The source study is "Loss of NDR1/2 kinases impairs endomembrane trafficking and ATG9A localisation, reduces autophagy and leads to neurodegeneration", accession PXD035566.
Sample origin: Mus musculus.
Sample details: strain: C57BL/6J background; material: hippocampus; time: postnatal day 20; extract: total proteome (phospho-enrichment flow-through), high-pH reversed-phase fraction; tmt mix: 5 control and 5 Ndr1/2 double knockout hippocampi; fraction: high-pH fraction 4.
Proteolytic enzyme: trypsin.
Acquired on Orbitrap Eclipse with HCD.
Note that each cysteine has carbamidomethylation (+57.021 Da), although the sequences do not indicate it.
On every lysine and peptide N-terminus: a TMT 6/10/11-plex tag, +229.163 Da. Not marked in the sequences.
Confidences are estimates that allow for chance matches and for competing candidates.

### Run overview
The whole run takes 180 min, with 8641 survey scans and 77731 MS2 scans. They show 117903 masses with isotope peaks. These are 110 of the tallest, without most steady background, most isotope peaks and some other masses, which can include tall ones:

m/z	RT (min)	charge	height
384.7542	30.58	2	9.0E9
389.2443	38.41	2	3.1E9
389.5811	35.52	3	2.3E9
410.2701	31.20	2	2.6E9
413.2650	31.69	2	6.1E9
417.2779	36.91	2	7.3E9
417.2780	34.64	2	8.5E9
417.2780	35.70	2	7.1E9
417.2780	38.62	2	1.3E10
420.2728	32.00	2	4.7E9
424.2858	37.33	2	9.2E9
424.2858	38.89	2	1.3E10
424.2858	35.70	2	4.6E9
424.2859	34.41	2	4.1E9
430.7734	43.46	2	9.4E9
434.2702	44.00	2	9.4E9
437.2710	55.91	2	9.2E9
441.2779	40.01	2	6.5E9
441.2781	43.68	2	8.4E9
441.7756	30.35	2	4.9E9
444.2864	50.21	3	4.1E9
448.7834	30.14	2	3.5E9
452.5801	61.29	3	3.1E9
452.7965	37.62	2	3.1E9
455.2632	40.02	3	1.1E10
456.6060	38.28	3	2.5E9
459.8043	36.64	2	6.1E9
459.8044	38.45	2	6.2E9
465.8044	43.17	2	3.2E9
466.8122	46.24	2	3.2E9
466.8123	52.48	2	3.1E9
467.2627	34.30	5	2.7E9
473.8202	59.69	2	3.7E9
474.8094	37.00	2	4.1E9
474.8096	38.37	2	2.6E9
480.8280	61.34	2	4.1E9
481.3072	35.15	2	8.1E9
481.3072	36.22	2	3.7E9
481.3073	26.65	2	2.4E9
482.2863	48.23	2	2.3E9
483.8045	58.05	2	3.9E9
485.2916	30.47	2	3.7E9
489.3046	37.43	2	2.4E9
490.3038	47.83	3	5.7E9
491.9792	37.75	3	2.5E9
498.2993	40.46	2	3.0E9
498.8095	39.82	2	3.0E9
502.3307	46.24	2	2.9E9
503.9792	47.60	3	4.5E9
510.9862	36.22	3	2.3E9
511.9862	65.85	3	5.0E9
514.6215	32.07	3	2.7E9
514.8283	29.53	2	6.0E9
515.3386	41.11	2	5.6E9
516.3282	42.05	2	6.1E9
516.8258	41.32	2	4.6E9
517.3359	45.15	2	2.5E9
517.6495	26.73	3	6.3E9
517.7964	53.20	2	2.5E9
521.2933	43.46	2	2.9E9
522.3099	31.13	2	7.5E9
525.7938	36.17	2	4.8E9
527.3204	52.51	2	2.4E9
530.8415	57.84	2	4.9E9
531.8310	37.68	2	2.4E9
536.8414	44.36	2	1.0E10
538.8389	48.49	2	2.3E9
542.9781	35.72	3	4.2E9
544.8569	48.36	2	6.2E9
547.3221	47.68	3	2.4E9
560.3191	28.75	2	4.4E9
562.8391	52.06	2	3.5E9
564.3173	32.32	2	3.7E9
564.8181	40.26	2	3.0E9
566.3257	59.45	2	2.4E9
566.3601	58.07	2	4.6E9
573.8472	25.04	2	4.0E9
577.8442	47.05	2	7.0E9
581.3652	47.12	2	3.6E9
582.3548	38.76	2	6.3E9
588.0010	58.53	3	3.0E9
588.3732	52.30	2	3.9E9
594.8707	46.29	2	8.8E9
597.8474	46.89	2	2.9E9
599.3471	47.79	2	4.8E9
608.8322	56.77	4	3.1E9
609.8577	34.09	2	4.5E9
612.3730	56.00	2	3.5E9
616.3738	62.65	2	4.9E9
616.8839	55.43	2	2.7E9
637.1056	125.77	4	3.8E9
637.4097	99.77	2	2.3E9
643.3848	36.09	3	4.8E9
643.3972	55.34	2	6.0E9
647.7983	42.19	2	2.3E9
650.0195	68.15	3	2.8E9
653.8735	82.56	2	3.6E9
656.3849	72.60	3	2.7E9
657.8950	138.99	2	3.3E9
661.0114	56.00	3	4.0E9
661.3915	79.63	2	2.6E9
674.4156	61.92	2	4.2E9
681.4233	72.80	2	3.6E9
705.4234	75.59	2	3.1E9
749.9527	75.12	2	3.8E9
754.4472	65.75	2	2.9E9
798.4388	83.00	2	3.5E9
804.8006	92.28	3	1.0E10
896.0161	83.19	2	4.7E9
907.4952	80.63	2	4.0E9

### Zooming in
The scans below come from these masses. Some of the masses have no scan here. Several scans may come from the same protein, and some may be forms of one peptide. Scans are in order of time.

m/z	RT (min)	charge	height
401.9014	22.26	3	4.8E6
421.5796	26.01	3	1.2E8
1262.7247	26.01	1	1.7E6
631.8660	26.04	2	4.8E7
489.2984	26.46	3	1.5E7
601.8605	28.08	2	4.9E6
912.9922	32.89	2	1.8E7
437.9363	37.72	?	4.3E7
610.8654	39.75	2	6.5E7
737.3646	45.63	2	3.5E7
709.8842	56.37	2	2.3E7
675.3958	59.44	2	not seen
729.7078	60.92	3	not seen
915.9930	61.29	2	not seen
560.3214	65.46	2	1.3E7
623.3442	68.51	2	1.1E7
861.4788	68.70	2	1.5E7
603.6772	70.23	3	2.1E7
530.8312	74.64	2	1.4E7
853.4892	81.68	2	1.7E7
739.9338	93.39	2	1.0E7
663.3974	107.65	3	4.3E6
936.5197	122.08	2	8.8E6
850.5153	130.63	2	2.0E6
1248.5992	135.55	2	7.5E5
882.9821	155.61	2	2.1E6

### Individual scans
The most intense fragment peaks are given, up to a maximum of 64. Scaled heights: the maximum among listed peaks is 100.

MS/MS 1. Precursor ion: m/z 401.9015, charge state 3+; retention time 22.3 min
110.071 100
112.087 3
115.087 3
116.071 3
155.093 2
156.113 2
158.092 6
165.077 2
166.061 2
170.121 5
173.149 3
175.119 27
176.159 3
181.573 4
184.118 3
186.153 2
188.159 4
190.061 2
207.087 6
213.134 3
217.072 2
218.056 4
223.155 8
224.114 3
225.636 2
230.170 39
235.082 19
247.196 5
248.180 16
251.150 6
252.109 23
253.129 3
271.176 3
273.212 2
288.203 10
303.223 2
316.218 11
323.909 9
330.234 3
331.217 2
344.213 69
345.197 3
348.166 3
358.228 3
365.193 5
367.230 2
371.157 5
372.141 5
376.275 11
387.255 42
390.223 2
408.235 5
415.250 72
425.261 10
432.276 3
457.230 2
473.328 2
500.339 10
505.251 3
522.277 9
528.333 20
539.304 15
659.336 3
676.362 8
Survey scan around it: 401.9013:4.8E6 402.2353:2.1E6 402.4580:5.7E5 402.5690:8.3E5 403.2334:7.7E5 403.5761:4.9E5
Plausible peptides:
#1 NAIHNHIR | secure, 99%
Annotated peaks: 110.071 = H immonium, 415.250 = b2, 344.213 = b1, 387.255 = a2, 230.170 = intact tag, 175.119 = y1, 252.109 = int(HN), 528.333 = b3, 539.304 = y4, 316.218 = a1, 288.203 = y2, 425.261 = y3, 500.339 = a3, 522.277 = y4-NH3, 223.155 = int(IH-CO), 676.362 = y5, 158.092 = y1-NH3, 251.150 = int(IH), 365.193 = int(IHN), 408.235 = y3-NH3, 224.114 = int(HN-CO), 112.087 = R-NH3 immonium, 659.336 = y5-NH3, 213.134 = y3++, 271.176 = y2-NH3, 390.223 = b5++

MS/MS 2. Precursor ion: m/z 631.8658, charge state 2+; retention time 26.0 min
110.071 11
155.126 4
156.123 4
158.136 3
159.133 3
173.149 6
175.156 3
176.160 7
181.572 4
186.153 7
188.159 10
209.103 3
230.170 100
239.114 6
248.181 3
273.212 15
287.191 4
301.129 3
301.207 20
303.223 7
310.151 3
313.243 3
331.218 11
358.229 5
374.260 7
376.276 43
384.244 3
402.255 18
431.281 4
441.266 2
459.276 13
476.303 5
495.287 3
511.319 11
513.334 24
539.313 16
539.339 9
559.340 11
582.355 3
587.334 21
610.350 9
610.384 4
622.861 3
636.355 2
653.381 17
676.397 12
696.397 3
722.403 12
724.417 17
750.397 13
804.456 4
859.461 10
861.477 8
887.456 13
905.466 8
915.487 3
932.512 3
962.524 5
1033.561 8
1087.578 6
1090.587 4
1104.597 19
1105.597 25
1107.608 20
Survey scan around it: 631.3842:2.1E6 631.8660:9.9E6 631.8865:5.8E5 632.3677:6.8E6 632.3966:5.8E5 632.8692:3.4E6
Plausible peptides:
#1 ATHANYK | secure, 99%
Annotated peaks: 230.170 = intact tag, 376.276 = y1, 301.207 = b1, 402.255 = b2, 653.381 = y3, 724.417 = y4, 539.313 = b3, 273.212 = a1, 887.456 = b6, 110.071 = H immonium, 511.319 = a3, 859.461 = a6, 539.339 = y2, 610.350 = b4, 861.477 = y5, 374.260 = a2, 962.524 = y6, 384.244 = b2-H2O, 310.151 = int(THA), 582.355 = a4, 622.861 = prec-H2O++, 636.355 = y3-NH3

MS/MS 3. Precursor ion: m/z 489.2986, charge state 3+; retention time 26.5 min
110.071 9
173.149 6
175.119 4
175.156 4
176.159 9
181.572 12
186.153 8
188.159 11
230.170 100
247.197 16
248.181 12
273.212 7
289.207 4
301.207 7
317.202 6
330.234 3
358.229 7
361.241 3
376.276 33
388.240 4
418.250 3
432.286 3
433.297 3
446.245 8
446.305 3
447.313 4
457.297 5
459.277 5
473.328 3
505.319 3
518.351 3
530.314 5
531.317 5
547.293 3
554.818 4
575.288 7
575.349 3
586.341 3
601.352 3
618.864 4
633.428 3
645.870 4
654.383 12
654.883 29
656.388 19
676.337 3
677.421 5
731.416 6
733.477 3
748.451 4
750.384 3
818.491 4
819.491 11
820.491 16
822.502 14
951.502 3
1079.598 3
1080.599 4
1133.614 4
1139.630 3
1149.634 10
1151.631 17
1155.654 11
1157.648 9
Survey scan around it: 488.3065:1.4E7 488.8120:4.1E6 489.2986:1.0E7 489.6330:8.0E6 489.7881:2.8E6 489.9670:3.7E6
Plausible peptides:
#1 SEETGKK | probable, 90%
Annotated peaks: 230.170 = intact tag, 376.276 = y1, 446.245 = b2, 575.288 = b3, 317.202 = b1, 289.207 = a1, 676.337 = b4, 547.293 = a3, 418.250 = a2, 575.349 = y6++, 446.305 = y4++

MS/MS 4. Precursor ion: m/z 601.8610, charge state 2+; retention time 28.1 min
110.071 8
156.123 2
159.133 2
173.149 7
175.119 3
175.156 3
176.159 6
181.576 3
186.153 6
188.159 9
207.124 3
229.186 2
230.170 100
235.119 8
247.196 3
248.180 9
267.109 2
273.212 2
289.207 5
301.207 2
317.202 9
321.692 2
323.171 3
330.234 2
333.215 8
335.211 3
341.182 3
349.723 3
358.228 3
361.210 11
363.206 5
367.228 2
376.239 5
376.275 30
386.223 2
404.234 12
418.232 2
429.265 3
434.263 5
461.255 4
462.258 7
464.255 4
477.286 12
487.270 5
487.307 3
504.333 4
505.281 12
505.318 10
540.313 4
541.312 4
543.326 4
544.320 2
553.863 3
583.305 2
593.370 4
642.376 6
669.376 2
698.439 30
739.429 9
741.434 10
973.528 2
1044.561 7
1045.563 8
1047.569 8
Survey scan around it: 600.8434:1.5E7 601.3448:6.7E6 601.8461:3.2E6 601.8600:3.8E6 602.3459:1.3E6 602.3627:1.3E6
Plausible peptides:
#1 SSTPPQK | probable, 95%
Annotated peaks: 230.170 = intact tag, 376.275 = y1, 698.439 = y4, 505.281 = b3, 477.286 = a3, 404.234 = b2, 317.202 = b1, 376.239 = a2, 487.270 = b3-H2O, 289.207 = a1, 504.333 = y2, 487.307 = y2-NH3, 349.723 = y4++, 323.171 = int(PPQ), 386.223 = b2-H2O

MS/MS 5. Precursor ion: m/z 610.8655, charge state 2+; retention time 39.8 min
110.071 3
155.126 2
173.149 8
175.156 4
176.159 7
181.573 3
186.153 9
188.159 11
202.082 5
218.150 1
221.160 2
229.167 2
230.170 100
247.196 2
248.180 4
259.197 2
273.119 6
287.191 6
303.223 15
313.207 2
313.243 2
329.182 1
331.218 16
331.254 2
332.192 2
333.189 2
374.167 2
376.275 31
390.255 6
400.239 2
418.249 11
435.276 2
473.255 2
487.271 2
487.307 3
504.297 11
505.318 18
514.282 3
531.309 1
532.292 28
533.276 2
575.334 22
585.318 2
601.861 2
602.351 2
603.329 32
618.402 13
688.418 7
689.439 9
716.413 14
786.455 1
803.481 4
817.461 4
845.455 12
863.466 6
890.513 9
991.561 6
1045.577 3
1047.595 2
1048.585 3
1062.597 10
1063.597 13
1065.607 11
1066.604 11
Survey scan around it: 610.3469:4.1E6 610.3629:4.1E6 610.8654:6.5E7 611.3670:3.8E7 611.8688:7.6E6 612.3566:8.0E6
Plausible peptides:
#1 TSNALEK | secure, 99%
Annotated peaks: 230.170 = intact tag, 603.329 = b4, 376.275 = y1, 532.292 = b3, 575.334 = a4, 505.318 = y2, 331.218 = b1, 303.223 = a1, 716.413 = b5, 618.402 = y3, 845.455 = b6, 418.249 = b2, 504.297 = a3, 890.513 = y6, 689.439 = y4, 688.418 = a5, 273.119 = int(SNA), 390.255 = a2, 202.082 = int(SN), 803.481 = y5, 817.461 = a6, 487.307 = y2-H2O, 514.282 = b3-H2O, 400.239 = b2-H2O, 585.318 = b4-H2O, 602.351 = prec-NH3++, 601.861 = prec-H2O++, 786.455 = y5-NH3

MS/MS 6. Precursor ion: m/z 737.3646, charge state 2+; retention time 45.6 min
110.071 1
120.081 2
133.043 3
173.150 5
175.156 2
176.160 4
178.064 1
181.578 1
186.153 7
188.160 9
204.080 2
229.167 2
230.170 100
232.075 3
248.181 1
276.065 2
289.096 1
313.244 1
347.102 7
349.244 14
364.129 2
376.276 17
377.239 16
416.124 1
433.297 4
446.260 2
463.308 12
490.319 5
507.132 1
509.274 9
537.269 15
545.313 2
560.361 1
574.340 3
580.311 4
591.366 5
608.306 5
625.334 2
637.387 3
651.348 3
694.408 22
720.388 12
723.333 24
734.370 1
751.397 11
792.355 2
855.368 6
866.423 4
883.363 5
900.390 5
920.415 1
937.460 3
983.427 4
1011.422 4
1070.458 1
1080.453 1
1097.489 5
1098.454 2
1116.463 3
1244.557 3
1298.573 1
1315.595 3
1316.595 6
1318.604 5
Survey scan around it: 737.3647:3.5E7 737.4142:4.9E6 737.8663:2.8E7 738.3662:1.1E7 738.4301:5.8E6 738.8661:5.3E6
Plausible peptides:
#1 FCADCQSK | secure, 99%
Annotated peaks: 230.170 = intact tag, 723.333 = b4, 376.276 = y1, 377.239 = b1, 537.269 = b2, 349.244 = a1, 463.308 = y2, 751.397 = y4, 509.274 = a2, 347.102 = int(CAD), 855.368 = a5, 608.306 = b3, 883.363 = b5, 1097.489 = y7, 591.366 = y3, 580.311 = a3, 1011.422 = b6, 866.423 = y5, 983.427 = a6, 937.460 = y6, 133.043 = C(cam) immonium, 574.340 = y3-NH3, 120.081 = F immonium, 1098.454 = b7, 507.132 = int(CADC), 734.370 = y4-NH3, 1080.453 = b7-H2O, 1070.458 = a7

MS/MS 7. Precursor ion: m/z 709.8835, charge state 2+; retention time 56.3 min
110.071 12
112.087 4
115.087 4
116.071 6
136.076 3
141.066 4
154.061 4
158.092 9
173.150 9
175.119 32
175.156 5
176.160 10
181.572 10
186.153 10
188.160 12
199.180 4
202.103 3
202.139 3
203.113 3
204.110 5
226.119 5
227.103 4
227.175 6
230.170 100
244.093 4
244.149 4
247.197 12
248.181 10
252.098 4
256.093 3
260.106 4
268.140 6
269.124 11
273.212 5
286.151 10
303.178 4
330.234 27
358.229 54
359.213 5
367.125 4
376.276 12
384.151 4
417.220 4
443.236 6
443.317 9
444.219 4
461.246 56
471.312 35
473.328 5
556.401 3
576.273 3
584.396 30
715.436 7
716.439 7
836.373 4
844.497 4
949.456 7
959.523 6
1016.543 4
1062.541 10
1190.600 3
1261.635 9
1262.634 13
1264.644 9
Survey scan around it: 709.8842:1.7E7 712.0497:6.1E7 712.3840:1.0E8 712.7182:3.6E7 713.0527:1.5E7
Plausible peptides:
#1 QLLMQDGTQR | secure, 99%
Annotated peaks: 230.170 = intact tag, 461.246 = y4, 358.229 = b1, 471.312 = b2, 175.119 = y1, 584.396 = b3, 330.234 = a1, 286.151 = y2-NH3, 158.092 = y1-NH3, 443.317 = a2, 715.436 = b4, 443.236 = y4-H2O, 227.175 = int(LL), 260.106 = int(MQ), 244.093 = int(QD), 112.087 = R-NH3 immonium, 444.219 = y4-NH3, 303.178 = y2, 199.180 = int(LL-CO), 556.401 = a3, 576.273 = y5

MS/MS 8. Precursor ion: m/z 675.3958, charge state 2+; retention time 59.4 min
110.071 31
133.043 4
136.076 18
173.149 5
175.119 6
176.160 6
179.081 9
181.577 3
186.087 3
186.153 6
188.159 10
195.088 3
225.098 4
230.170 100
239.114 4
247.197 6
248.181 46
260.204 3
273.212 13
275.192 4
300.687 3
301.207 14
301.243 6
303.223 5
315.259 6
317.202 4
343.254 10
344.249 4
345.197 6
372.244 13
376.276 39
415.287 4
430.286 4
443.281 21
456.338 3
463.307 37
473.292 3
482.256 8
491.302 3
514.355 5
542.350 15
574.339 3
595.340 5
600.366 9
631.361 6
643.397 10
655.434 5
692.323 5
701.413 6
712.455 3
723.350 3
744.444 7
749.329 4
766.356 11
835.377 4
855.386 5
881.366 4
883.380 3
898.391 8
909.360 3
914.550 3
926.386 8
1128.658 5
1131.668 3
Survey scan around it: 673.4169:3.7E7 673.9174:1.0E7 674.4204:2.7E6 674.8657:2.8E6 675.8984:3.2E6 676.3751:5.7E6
Plausible peptides:
#1 AAAVLGM(ox)DK | secure, 99%
Annotated peaks: 230.170 = intact tag, 376.276 = y1, 443.281 = b3, 542.350 = b4, 301.207 = b1, 372.244 = b2, 273.212 = a1, 643.397 = prec-CH4SO++, 744.444 = y5-CH4SO, 631.361 = y4-CH4SO, 514.355 = a4, 655.434 = b5, 415.287 = a3, 344.249 = a2, 491.302 = y2, 712.455 = b6, 574.339 = y3-CH4SO, 914.550 = y7-CH4SO, 473.292 = y2-H2O

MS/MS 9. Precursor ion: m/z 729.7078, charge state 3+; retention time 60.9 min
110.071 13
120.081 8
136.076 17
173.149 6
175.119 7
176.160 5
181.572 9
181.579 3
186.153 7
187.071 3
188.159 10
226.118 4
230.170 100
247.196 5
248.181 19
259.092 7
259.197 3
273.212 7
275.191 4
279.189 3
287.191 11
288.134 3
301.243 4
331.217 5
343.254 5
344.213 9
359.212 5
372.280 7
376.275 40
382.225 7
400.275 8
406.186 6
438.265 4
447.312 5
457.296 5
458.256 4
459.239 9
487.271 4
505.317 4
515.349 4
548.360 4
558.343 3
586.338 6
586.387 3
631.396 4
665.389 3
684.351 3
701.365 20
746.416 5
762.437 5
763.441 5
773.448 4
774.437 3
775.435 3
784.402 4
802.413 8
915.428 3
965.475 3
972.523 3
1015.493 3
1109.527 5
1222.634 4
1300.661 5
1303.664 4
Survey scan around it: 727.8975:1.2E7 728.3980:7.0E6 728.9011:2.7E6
Plausible peptides:
#1 GLGEDTYSGVTDCARK | secure, 99%
Annotated peaks: 230.170 = intact tag, 376.275 = y1, 701.365 = b5, 136.076 = Y immonium, 287.191 = b1, 802.413 = b6, 400.275 = b2, 382.225 = y4++, 372.280 = a2, 586.338 = b4, 746.416 = y4-NH3, 763.441 = y4, 457.296 = b3, 1109.527 = b9, 1222.634 = y9, 515.349 = y2-NH3, 784.402 = b6-H2O, 586.387 = y3-NH3, 684.351 = y10-H2O++, 259.197 = a1, 558.343 = a4, 965.475 = b7

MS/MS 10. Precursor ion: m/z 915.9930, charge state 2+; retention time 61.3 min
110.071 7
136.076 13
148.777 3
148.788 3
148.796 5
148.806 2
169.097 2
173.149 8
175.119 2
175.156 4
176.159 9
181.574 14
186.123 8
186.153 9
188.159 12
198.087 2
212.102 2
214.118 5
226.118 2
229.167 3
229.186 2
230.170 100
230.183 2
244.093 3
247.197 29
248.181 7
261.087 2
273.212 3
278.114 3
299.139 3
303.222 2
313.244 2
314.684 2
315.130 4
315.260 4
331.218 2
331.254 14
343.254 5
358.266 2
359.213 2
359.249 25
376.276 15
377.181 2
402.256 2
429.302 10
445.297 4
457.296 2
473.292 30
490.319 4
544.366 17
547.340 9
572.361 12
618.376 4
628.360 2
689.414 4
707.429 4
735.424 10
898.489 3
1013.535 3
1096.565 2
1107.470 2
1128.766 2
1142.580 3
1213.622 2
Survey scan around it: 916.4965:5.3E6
Plausible peptides:
#1 TAAGSAVSICQHSRR at M+1 | uncertain, 45%
#2 something unlisted | uncertain, 55%
Annotated peaks: 230.170 = intact tag, 473.292 = b3, 110.071 = H immonium, 445.297 = a3, 1142.580 = y9, 175.119 = y1, 1213.622 = y10, 331.218 = b1, 402.256 = b2, 303.222 = a1

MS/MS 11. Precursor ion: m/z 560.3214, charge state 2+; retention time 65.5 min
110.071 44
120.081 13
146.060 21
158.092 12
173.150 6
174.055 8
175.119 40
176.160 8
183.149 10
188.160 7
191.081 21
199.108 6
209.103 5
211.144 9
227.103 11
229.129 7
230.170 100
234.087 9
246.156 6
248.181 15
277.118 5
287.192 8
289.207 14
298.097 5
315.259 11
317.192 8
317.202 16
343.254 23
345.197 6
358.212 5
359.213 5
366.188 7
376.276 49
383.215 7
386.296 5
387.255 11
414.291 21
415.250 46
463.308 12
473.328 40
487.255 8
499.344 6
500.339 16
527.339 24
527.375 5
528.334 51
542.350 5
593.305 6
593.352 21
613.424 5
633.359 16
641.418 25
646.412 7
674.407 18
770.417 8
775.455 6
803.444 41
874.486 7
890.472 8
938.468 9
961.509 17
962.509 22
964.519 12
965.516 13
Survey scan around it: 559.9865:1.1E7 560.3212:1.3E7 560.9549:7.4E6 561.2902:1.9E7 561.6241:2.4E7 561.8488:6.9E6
Plausible peptides:
#1 SPLFEAAR | secure, 99%
Annotated peaks: 230.170 = intact tag, 803.444 = b5, 175.119 = y1, 527.339 = b3, 674.407 = b4, 317.202 = b1, 289.207 = a1, 120.081 = F immonium, 158.092 = y1-NH3, 317.192 = y3, 487.255 = int(PLFE), 874.486 = b6, 229.129 = y2-NH3, 646.412 = a4, 246.156 = y2, 499.344 = a3, 593.305 = y5, 775.455 = a5, 358.212 = int(PLF)
Another precursor seems to contribute: GQLLVSEEPLHAR, charge 3, m/z 559.99; its peaks: 383.215 = y3, 415.250 = b2, 528.334 = b3, 593.352 = y5, 641.418 = b4, 938.468 = y8

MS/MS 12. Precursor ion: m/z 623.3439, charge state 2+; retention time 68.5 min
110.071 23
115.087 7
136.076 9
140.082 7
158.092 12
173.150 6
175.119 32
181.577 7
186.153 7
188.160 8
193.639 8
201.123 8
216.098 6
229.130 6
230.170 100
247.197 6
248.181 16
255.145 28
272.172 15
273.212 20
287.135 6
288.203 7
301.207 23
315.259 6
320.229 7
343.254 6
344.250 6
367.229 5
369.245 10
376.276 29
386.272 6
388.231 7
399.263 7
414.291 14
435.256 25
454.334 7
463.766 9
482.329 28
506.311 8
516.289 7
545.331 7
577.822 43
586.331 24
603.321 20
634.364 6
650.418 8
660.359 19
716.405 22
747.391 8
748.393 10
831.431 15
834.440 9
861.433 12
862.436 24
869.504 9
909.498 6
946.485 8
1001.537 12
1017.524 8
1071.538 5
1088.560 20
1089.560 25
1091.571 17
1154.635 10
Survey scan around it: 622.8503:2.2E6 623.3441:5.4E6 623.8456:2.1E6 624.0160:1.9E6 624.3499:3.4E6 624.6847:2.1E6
Plausible peptides:
#1 ALMDSNLPR | secure, 99%
Annotated peaks: 230.170 = intact tag, 175.119 = y1, 255.145 = y2-NH3, 586.331 = y5, 301.207 = b1, 273.212 = a1, 660.359 = b4, 272.172 = y2, 414.291 = b2, 861.433 = b6, 158.092 = y1-NH3, 747.391 = b5, 545.331 = b3

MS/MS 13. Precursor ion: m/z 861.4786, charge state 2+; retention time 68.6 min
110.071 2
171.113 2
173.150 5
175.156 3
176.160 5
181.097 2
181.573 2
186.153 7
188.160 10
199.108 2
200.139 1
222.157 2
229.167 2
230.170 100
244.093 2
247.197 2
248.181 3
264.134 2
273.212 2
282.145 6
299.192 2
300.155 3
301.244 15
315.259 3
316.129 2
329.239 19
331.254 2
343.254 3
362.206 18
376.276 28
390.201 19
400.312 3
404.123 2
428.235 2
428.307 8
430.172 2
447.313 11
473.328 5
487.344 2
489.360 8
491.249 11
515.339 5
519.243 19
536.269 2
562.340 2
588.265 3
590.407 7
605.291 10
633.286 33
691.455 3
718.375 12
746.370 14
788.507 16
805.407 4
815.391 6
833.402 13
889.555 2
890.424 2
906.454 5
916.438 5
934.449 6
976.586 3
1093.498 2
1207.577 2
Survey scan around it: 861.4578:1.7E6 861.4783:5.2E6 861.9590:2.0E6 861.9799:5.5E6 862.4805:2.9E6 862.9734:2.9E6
Plausible peptides:
#1 CENLSTPTTLK | secure, 99%
Annotated peaks: 230.170 = intact tag, 633.286 = b3, 376.276 = y1, 390.201 = b1, 519.243 = b2, 362.206 = a1, 788.507 = y5, 746.370 = b4, 833.402 = b5, 718.375 = a4, 491.249 = a2, 605.291 = a3, 489.360 = y2, 590.407 = y3, 282.145 = int(TPT-H2O), 815.391 = b5-H2O, 934.449 = b6, 916.438 = b6-H2O, 906.454 = a6, 805.407 = a5, 976.586 = y7, 691.455 = y4, 300.155 = int(TPT), 181.097 = int(TP-H2O), 199.108 = int(TP), 889.555 = y6, 244.093 = int(EN), 171.113 = int(TP-CO)

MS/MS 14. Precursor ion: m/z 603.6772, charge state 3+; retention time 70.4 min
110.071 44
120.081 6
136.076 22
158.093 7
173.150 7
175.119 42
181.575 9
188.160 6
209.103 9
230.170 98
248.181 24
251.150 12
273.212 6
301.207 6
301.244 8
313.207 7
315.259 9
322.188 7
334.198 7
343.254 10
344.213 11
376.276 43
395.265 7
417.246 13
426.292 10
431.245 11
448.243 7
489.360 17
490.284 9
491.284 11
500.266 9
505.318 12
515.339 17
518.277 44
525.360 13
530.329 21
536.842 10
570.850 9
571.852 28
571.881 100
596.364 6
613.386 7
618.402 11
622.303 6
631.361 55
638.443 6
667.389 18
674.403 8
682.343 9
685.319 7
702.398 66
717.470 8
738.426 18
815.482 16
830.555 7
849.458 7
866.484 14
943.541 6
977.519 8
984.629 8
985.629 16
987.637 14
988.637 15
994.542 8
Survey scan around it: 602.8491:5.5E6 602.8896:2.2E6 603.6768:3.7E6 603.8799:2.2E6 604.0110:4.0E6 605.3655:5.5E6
Plausible peptides:
#1 NSSLALQQAHLLER | secure, 99%
Annotated peaks: 230.170 = intact tag, 702.398 = b5, 631.361 = b4, 518.277 = b3, 110.071 = H immonium, 175.119 = y1, 530.329 = y4, 667.389 = y5, 738.426 = y6, 815.482 = b6, 866.484 = y7, 417.246 = y3, 344.213 = b1, 431.245 = b2, 490.284 = a3, 500.266 = b3-H2O, 994.542 = y8, 977.519 = y8-NH3, 674.403 = a5, 158.093 = y1-NH3, 334.198 = y5++, 322.188 = int(AHL), 849.458 = y7-NH3, 943.541 = b7

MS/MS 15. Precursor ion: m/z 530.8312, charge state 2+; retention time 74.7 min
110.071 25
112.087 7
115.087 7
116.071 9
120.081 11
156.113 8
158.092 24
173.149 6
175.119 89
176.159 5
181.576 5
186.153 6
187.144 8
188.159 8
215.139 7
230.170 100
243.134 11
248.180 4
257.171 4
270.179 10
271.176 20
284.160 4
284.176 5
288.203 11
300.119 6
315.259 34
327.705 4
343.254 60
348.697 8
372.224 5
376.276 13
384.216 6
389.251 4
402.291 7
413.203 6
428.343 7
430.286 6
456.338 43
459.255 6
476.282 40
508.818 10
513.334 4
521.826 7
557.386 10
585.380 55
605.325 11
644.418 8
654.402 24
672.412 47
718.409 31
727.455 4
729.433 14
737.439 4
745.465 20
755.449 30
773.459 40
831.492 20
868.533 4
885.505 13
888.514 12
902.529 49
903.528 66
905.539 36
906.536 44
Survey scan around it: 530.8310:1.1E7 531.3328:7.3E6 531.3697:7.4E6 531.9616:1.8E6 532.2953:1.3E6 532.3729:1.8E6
Plausible peptides:
#1 LLESTLR | secure, 99%
Annotated peaks: 230.170 = intact tag, 175.119 = y1, 343.254 = b1, 585.380 = b3, 672.412 = b4, 456.338 = b2, 773.459 = b5, 476.282 = y4, 315.259 = a1, 718.409 = y6, 755.449 = b5-H2O, 654.402 = b4-H2O, 158.092 = y1-NH3, 271.176 = y2-NH3, 745.465 = a5, 605.325 = y5, 243.134 = int(LE), 288.203 = y2, 557.386 = a3, 187.144 = int(TL-CO), 644.418 = a4, 215.139 = int(TL), 112.087 = R-NH3 immonium, 428.343 = a2, 521.826 = prec-H2O++, 459.255 = y4-NH3, 372.224 = y3-NH3, 389.251 = y3, 868.533 = b6-H2O

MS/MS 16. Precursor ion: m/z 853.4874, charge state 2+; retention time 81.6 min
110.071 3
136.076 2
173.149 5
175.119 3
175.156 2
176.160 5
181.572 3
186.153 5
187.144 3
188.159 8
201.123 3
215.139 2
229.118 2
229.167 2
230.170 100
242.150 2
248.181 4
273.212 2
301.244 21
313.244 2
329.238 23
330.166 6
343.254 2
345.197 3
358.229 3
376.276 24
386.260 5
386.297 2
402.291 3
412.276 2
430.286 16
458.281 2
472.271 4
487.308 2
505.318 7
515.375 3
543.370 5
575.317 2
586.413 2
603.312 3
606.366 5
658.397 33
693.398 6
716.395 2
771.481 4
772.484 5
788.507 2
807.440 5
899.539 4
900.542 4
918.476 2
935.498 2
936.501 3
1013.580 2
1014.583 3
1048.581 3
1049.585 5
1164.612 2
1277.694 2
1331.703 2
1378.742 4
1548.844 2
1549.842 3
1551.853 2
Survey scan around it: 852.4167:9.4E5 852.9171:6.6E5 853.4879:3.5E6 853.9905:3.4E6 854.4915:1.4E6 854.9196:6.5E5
Plausible peptides:
#1 VTLDLQNSTEK | secure, 99%
Annotated peaks: 230.170 = intact tag, 658.397 = b4, 376.276 = y1, 329.238 = b1, 301.244 = a1, 430.286 = b2, 505.318 = y2, 330.166 = int(TLD), 693.398 = y4, 807.440 = y5, 606.366 = y3, 543.370 = b3, 771.481 = b5, 900.542 = b6 13C, 899.539 = b6, 1048.581 = y7, 187.144 = int(TL-CO), 402.291 = a2, 515.375 = a3, 201.123 = int(LD-CO), 412.276 = b2-H2O, 918.476 = y6-NH3, 1013.580 = b7, 935.498 = y6, 229.118 = int(LD), 242.150 = int(LQ), 215.139 = int(TL), 487.308 = y2-H2O

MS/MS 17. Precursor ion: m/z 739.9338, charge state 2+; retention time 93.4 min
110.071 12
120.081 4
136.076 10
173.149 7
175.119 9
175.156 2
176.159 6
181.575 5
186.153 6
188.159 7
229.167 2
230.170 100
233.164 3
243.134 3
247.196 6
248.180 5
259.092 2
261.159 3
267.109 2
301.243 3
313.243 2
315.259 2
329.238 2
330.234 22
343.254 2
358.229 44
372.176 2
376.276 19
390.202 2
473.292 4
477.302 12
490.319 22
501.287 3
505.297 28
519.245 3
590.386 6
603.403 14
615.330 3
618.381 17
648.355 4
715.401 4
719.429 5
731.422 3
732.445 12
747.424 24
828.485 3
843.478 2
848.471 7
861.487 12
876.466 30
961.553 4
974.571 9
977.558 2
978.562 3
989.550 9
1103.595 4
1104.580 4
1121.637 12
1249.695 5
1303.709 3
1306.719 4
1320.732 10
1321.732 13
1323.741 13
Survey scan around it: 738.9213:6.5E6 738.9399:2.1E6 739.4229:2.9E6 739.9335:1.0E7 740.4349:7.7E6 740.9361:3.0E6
Plausible peptides:
#1 QFLEEINK | secure, 99%
Annotated peaks: 230.170 = intact tag, 358.229 = b1, 876.466 = b5, 505.297 = b2, 747.424 = b4, 330.234 = a1, 490.319 = y2, 376.276 = y1, 618.381 = b3, 603.403 = y3, 1121.637 = y7, 477.302 = a2, 861.487 = y5, 732.445 = y4, 974.571 = y6, 989.550 = b6, 848.471 = a5, 590.386 = a3, 719.429 = a4, 1103.595 = b7, 961.553 = a6, 473.292 = y2-NH3, 120.081 = F immonium, 233.164 = int(FL-CO), 731.422 = prec-NH3++, 243.134 = int(LE), 519.245 = int(FLEE), 261.159 = int(FL), 390.202 = int(FLE), 372.176 = int(LEE), 843.478 = y5-H2O, 259.092 = int(EE)

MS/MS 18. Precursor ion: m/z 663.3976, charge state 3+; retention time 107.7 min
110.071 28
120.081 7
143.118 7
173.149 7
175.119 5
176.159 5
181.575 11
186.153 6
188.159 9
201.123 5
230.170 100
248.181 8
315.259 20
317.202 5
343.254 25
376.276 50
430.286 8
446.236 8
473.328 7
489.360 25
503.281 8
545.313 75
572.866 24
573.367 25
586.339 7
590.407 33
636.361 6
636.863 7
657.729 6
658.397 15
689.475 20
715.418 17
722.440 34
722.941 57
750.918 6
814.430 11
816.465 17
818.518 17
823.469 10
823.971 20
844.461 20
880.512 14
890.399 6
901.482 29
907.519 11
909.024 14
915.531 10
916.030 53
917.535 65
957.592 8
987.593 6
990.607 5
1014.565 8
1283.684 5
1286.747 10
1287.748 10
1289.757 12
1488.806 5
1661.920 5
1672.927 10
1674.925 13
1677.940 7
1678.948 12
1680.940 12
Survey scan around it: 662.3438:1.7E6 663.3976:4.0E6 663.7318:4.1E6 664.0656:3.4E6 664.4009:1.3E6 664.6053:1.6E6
Plausible peptides:
#1 LSDIGEGIREVTIK | secure, 99%
Annotated peaks: 230.170 = intact tag, 545.313 = b3, 722.941 = y11++ 13C, 376.276 = y1, 722.440 = y11++, 590.407 = y3, 901.482 = b7, 489.360 = y2, 343.254 = b1, 573.367 = y8++ 13C, 572.866 = y8++, 823.971 = y13++ 13C, 315.259 = a1, 689.475 = y4, 844.461 = b6, 816.465 = a6, 715.418 = b5, 818.518 = y5, 658.397 = b4, 823.469 = y13++, 957.592 = y6-NH3, 430.286 = b2, 1014.565 = b8, 657.729 = prec-NH3+++

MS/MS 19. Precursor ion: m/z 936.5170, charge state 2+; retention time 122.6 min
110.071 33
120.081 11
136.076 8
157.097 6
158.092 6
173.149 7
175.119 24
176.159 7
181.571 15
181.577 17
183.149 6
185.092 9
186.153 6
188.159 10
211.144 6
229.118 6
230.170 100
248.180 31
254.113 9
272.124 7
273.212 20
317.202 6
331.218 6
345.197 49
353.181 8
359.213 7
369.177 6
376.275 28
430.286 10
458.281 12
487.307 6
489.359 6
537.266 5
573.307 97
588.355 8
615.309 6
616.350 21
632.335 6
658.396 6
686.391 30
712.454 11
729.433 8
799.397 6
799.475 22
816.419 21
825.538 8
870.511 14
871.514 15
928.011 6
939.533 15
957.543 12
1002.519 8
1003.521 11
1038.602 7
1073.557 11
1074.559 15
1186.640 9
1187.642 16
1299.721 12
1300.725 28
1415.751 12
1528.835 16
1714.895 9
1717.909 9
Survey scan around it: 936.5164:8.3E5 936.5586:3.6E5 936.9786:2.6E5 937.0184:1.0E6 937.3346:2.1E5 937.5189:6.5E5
Plausible peptides:
#1 DLDLLASVPSPSSVSR | secure, 99%
Annotated peaks: 230.170 = intact tag, 573.307 = b3, 345.197 = b1, 686.391 = b4, 175.119 = y1, 799.475 = b5, 816.419 = y8, 939.533 = b7-H2O, 871.514 = b6 13C, 1074.559 = y11 13C, 870.511 = b6, 458.281 = b2, 1299.721 = y13, 957.543 = b7, 1073.557 = y11, 430.286 = a2, 185.092 = int(PS), 254.113 = int(SPS-H2O), 1186.640 = y12, 1002.519 = y10, 272.124 = int(SPS), 1038.602 = b8-H2O, 317.202 = a1, 157.097 = int(PS-CO), 615.309 = y6-NH3, 369.177 = int(PSPS), 799.397 = y8-NH3, 658.396 = a4, 158.092 = y1-NH3, 229.118 = int(LD), 632.335 = y6

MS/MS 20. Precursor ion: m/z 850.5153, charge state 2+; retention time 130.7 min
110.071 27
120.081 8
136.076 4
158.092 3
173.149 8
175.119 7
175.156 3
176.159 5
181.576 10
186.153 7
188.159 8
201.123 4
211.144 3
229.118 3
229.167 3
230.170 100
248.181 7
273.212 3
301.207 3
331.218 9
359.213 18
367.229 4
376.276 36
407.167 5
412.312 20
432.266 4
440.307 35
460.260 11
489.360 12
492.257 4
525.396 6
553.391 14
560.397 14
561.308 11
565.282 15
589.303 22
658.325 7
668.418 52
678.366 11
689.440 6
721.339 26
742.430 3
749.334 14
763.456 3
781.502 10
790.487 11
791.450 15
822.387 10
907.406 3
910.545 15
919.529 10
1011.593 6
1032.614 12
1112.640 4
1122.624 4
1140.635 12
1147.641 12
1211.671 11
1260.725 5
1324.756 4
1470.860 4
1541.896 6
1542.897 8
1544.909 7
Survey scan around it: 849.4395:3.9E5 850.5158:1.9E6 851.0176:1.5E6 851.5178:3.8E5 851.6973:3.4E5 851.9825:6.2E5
Plausible peptides:
#1 PLIDIETEALK | secure, 99%
Annotated peaks: 230.170 = intact tag, 668.418 = b4, 376.276 = y1, 440.307 = b2, 412.312 = a2, 910.545 = b6, 560.397 = y3, 553.391 = b3, 1140.635 = b8, 1032.614 = y7, 489.360 = y2, 1147.641 = y8, 790.487 = y5, 1211.671 = b9, 781.502 = b5, 919.529 = y6, 1011.593 = b7, 689.440 = y4, 525.396 = a3, 1260.725 = y9, 1112.640 = a8, 1324.756 = b10, 1122.624 = b8-H2O, 201.123 = int(ID-CO), 229.118 = int(ID)

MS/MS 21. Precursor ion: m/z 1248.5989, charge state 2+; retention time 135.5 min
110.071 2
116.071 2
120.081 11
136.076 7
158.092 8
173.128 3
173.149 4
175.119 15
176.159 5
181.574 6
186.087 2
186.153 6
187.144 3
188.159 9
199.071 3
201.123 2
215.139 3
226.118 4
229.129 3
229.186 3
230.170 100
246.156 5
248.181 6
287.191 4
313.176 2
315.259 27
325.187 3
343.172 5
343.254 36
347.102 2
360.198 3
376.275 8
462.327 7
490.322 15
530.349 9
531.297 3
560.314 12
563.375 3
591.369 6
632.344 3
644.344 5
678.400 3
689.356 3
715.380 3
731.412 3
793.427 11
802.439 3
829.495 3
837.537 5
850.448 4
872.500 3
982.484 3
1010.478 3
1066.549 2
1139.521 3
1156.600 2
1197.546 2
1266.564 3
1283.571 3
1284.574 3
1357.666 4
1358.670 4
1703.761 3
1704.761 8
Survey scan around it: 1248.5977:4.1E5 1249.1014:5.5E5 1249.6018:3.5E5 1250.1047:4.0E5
Plausible peptides:
#1 LFTSDGCEGSFYTLESLNAR | secure, 99%
Annotated peaks: 230.170 = intact tag, 343.254 = b1, 315.259 = a1, 490.322 = b2, 175.119 = y1, 560.314 = y5, 793.427 = b5, 120.081 = F immonium, 158.092 = y1-NH3, 136.076 = Y immonium, 462.327 = a2, 591.369 = b3, 343.172 = y3-NH3, 246.156 = y2, 850.448 = b6, 1358.670 = y12 13C, 1357.666 = y12, 187.144 = int(TL-CO), 229.129 = y2-NH3, 173.128 = int(SL-CO), 215.139 = int(TL), 689.356 = y6, 1284.574 = b10 13C, 1283.571 = b10, 1703.761 = y15, 982.484 = a7, 360.198 = y3, 1139.521 = b8, 678.400 = b4, 1010.478 = b7, 563.375 = a3, 802.439 = y7, 1066.549 = y9, 347.102 = int(GCE), 186.087 = int(NA), 201.123 = int(SL)

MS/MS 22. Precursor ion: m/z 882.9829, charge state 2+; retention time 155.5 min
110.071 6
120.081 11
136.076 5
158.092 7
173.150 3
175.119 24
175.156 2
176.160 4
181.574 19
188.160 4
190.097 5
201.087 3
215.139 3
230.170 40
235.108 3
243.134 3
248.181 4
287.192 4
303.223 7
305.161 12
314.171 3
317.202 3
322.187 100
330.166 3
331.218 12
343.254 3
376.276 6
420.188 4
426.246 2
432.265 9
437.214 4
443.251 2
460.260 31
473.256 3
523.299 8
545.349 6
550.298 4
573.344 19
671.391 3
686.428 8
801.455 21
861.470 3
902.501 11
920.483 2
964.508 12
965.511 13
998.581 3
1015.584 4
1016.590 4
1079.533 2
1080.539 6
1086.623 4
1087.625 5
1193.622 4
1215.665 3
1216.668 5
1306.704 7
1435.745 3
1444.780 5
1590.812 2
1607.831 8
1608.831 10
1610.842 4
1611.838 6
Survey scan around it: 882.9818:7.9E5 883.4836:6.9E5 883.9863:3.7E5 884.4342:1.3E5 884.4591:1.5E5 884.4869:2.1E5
Plausible peptides:
#1 TELLDTLAEIDFR | secure, 99%
Annotated peaks: 322.187 = y2, 230.170 = intact tag, 460.260 = b2, 175.119 = y1, 801.455 = b5, 573.344 = b3, 965.511 = y8 13C, 331.218 = b1, 305.161 = y2-NH3, 964.508 = y8, 120.081 = F immonium, 902.501 = b6, 432.265 = a2, 686.428 = b4, 303.223 = a1, 158.092 = y1-NH3, 545.349 = a3, 1087.625 = b8 13C, 1086.623 = b8, 1016.590 = b7 13C, 1015.584 = b7, 550.298 = y4, 420.188 = y3-NH3, 437.214 = y3, 201.087 = int(AE), 243.134 = int(EL), 1215.665 = b9, 215.139 = int(TL), 330.166 = int(LDT), 314.171 = int(LAE), 443.251 = int(LLDT), 1079.533 = y9

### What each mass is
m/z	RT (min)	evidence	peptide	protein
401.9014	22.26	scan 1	NAIHNHIR	Htt
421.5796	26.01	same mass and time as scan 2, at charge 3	ATHANYK	Htt
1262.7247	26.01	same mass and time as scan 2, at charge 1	ATHANYK	Htt
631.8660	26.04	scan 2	ATHANYK	Htt
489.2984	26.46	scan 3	SEETGKK	Smap2
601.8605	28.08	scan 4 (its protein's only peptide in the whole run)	SSTPPQK	Mmp17 (rests on one peptide)
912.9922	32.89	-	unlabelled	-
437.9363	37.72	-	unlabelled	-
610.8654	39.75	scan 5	TSNALEK	Smap2
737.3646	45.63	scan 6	FCADCQSK	Smap2
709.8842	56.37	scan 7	QLLMQDGTQR	Slc25a18
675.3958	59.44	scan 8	AAAVLGM(ox)DK	Htt
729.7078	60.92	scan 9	GLGEDTYSGVTDCARK	Slc25a18
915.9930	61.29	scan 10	TAAGSAVSICQHSRR at M+1 (only a guess)	Htt, if the peptide is right
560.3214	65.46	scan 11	SPLFEAAR	Htt
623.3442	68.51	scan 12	ALMDSNLPR	Htt
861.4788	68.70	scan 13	CENLSTPTTLK	Htt
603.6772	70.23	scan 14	NSSLALQQAHLLER	Htt
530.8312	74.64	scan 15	LLESTLR	Htt
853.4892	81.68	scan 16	VTLDLQNSTEK	Htt
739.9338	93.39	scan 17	QFLEEINK	Ptpn9
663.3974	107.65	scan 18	LSDIGEGIREVTIK	Dbt
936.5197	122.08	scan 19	DLDLLASVPSPSSVSR	Smap2
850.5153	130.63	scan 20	PLIDIETEALK	Dbt
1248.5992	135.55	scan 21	LFTSDGCEGSFYTLESLNAR	Htt
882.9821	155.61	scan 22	TELLDTLAEIDFR	Htt

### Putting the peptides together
- Scans 1, 2, 8, 11, 12, 13, 14, 15, 16, 21 and 22: 11 peptides of Huntingtin (Htt, P42859). These scans cover residues 136-144, 599-612, 846-858, 1225-1242, 1396-1403, 1781-1800, 1940-1950, 2141-2148, 2726-2734 and 2743-2749 of its 3119 residues. Scan 10 may belong here too.
- Scans 3, 5, 6 and 19: 4 peptides of Stromal membrane-associated protein 2 (Smap2, Q7TN29). These scans cover residues 27-34, 203-225 and 254-260 of its 428 residues.
- Scans 7 and 9: 2 peptides of Mitochondrial glutamate carrier 2 (Slc25a18, Q9DB41). These scans cover residues 96-105 and 260-275 of its 320 residues.
- Scans 18 and 20: 2 peptides of Lipoamide acyltransferase component of branched-chain alpha-keto acid dehydrogenase complex, mitochondrial (Dbt, P53395). These scans cover residues 69-82 and 134-144 of its 482 residues.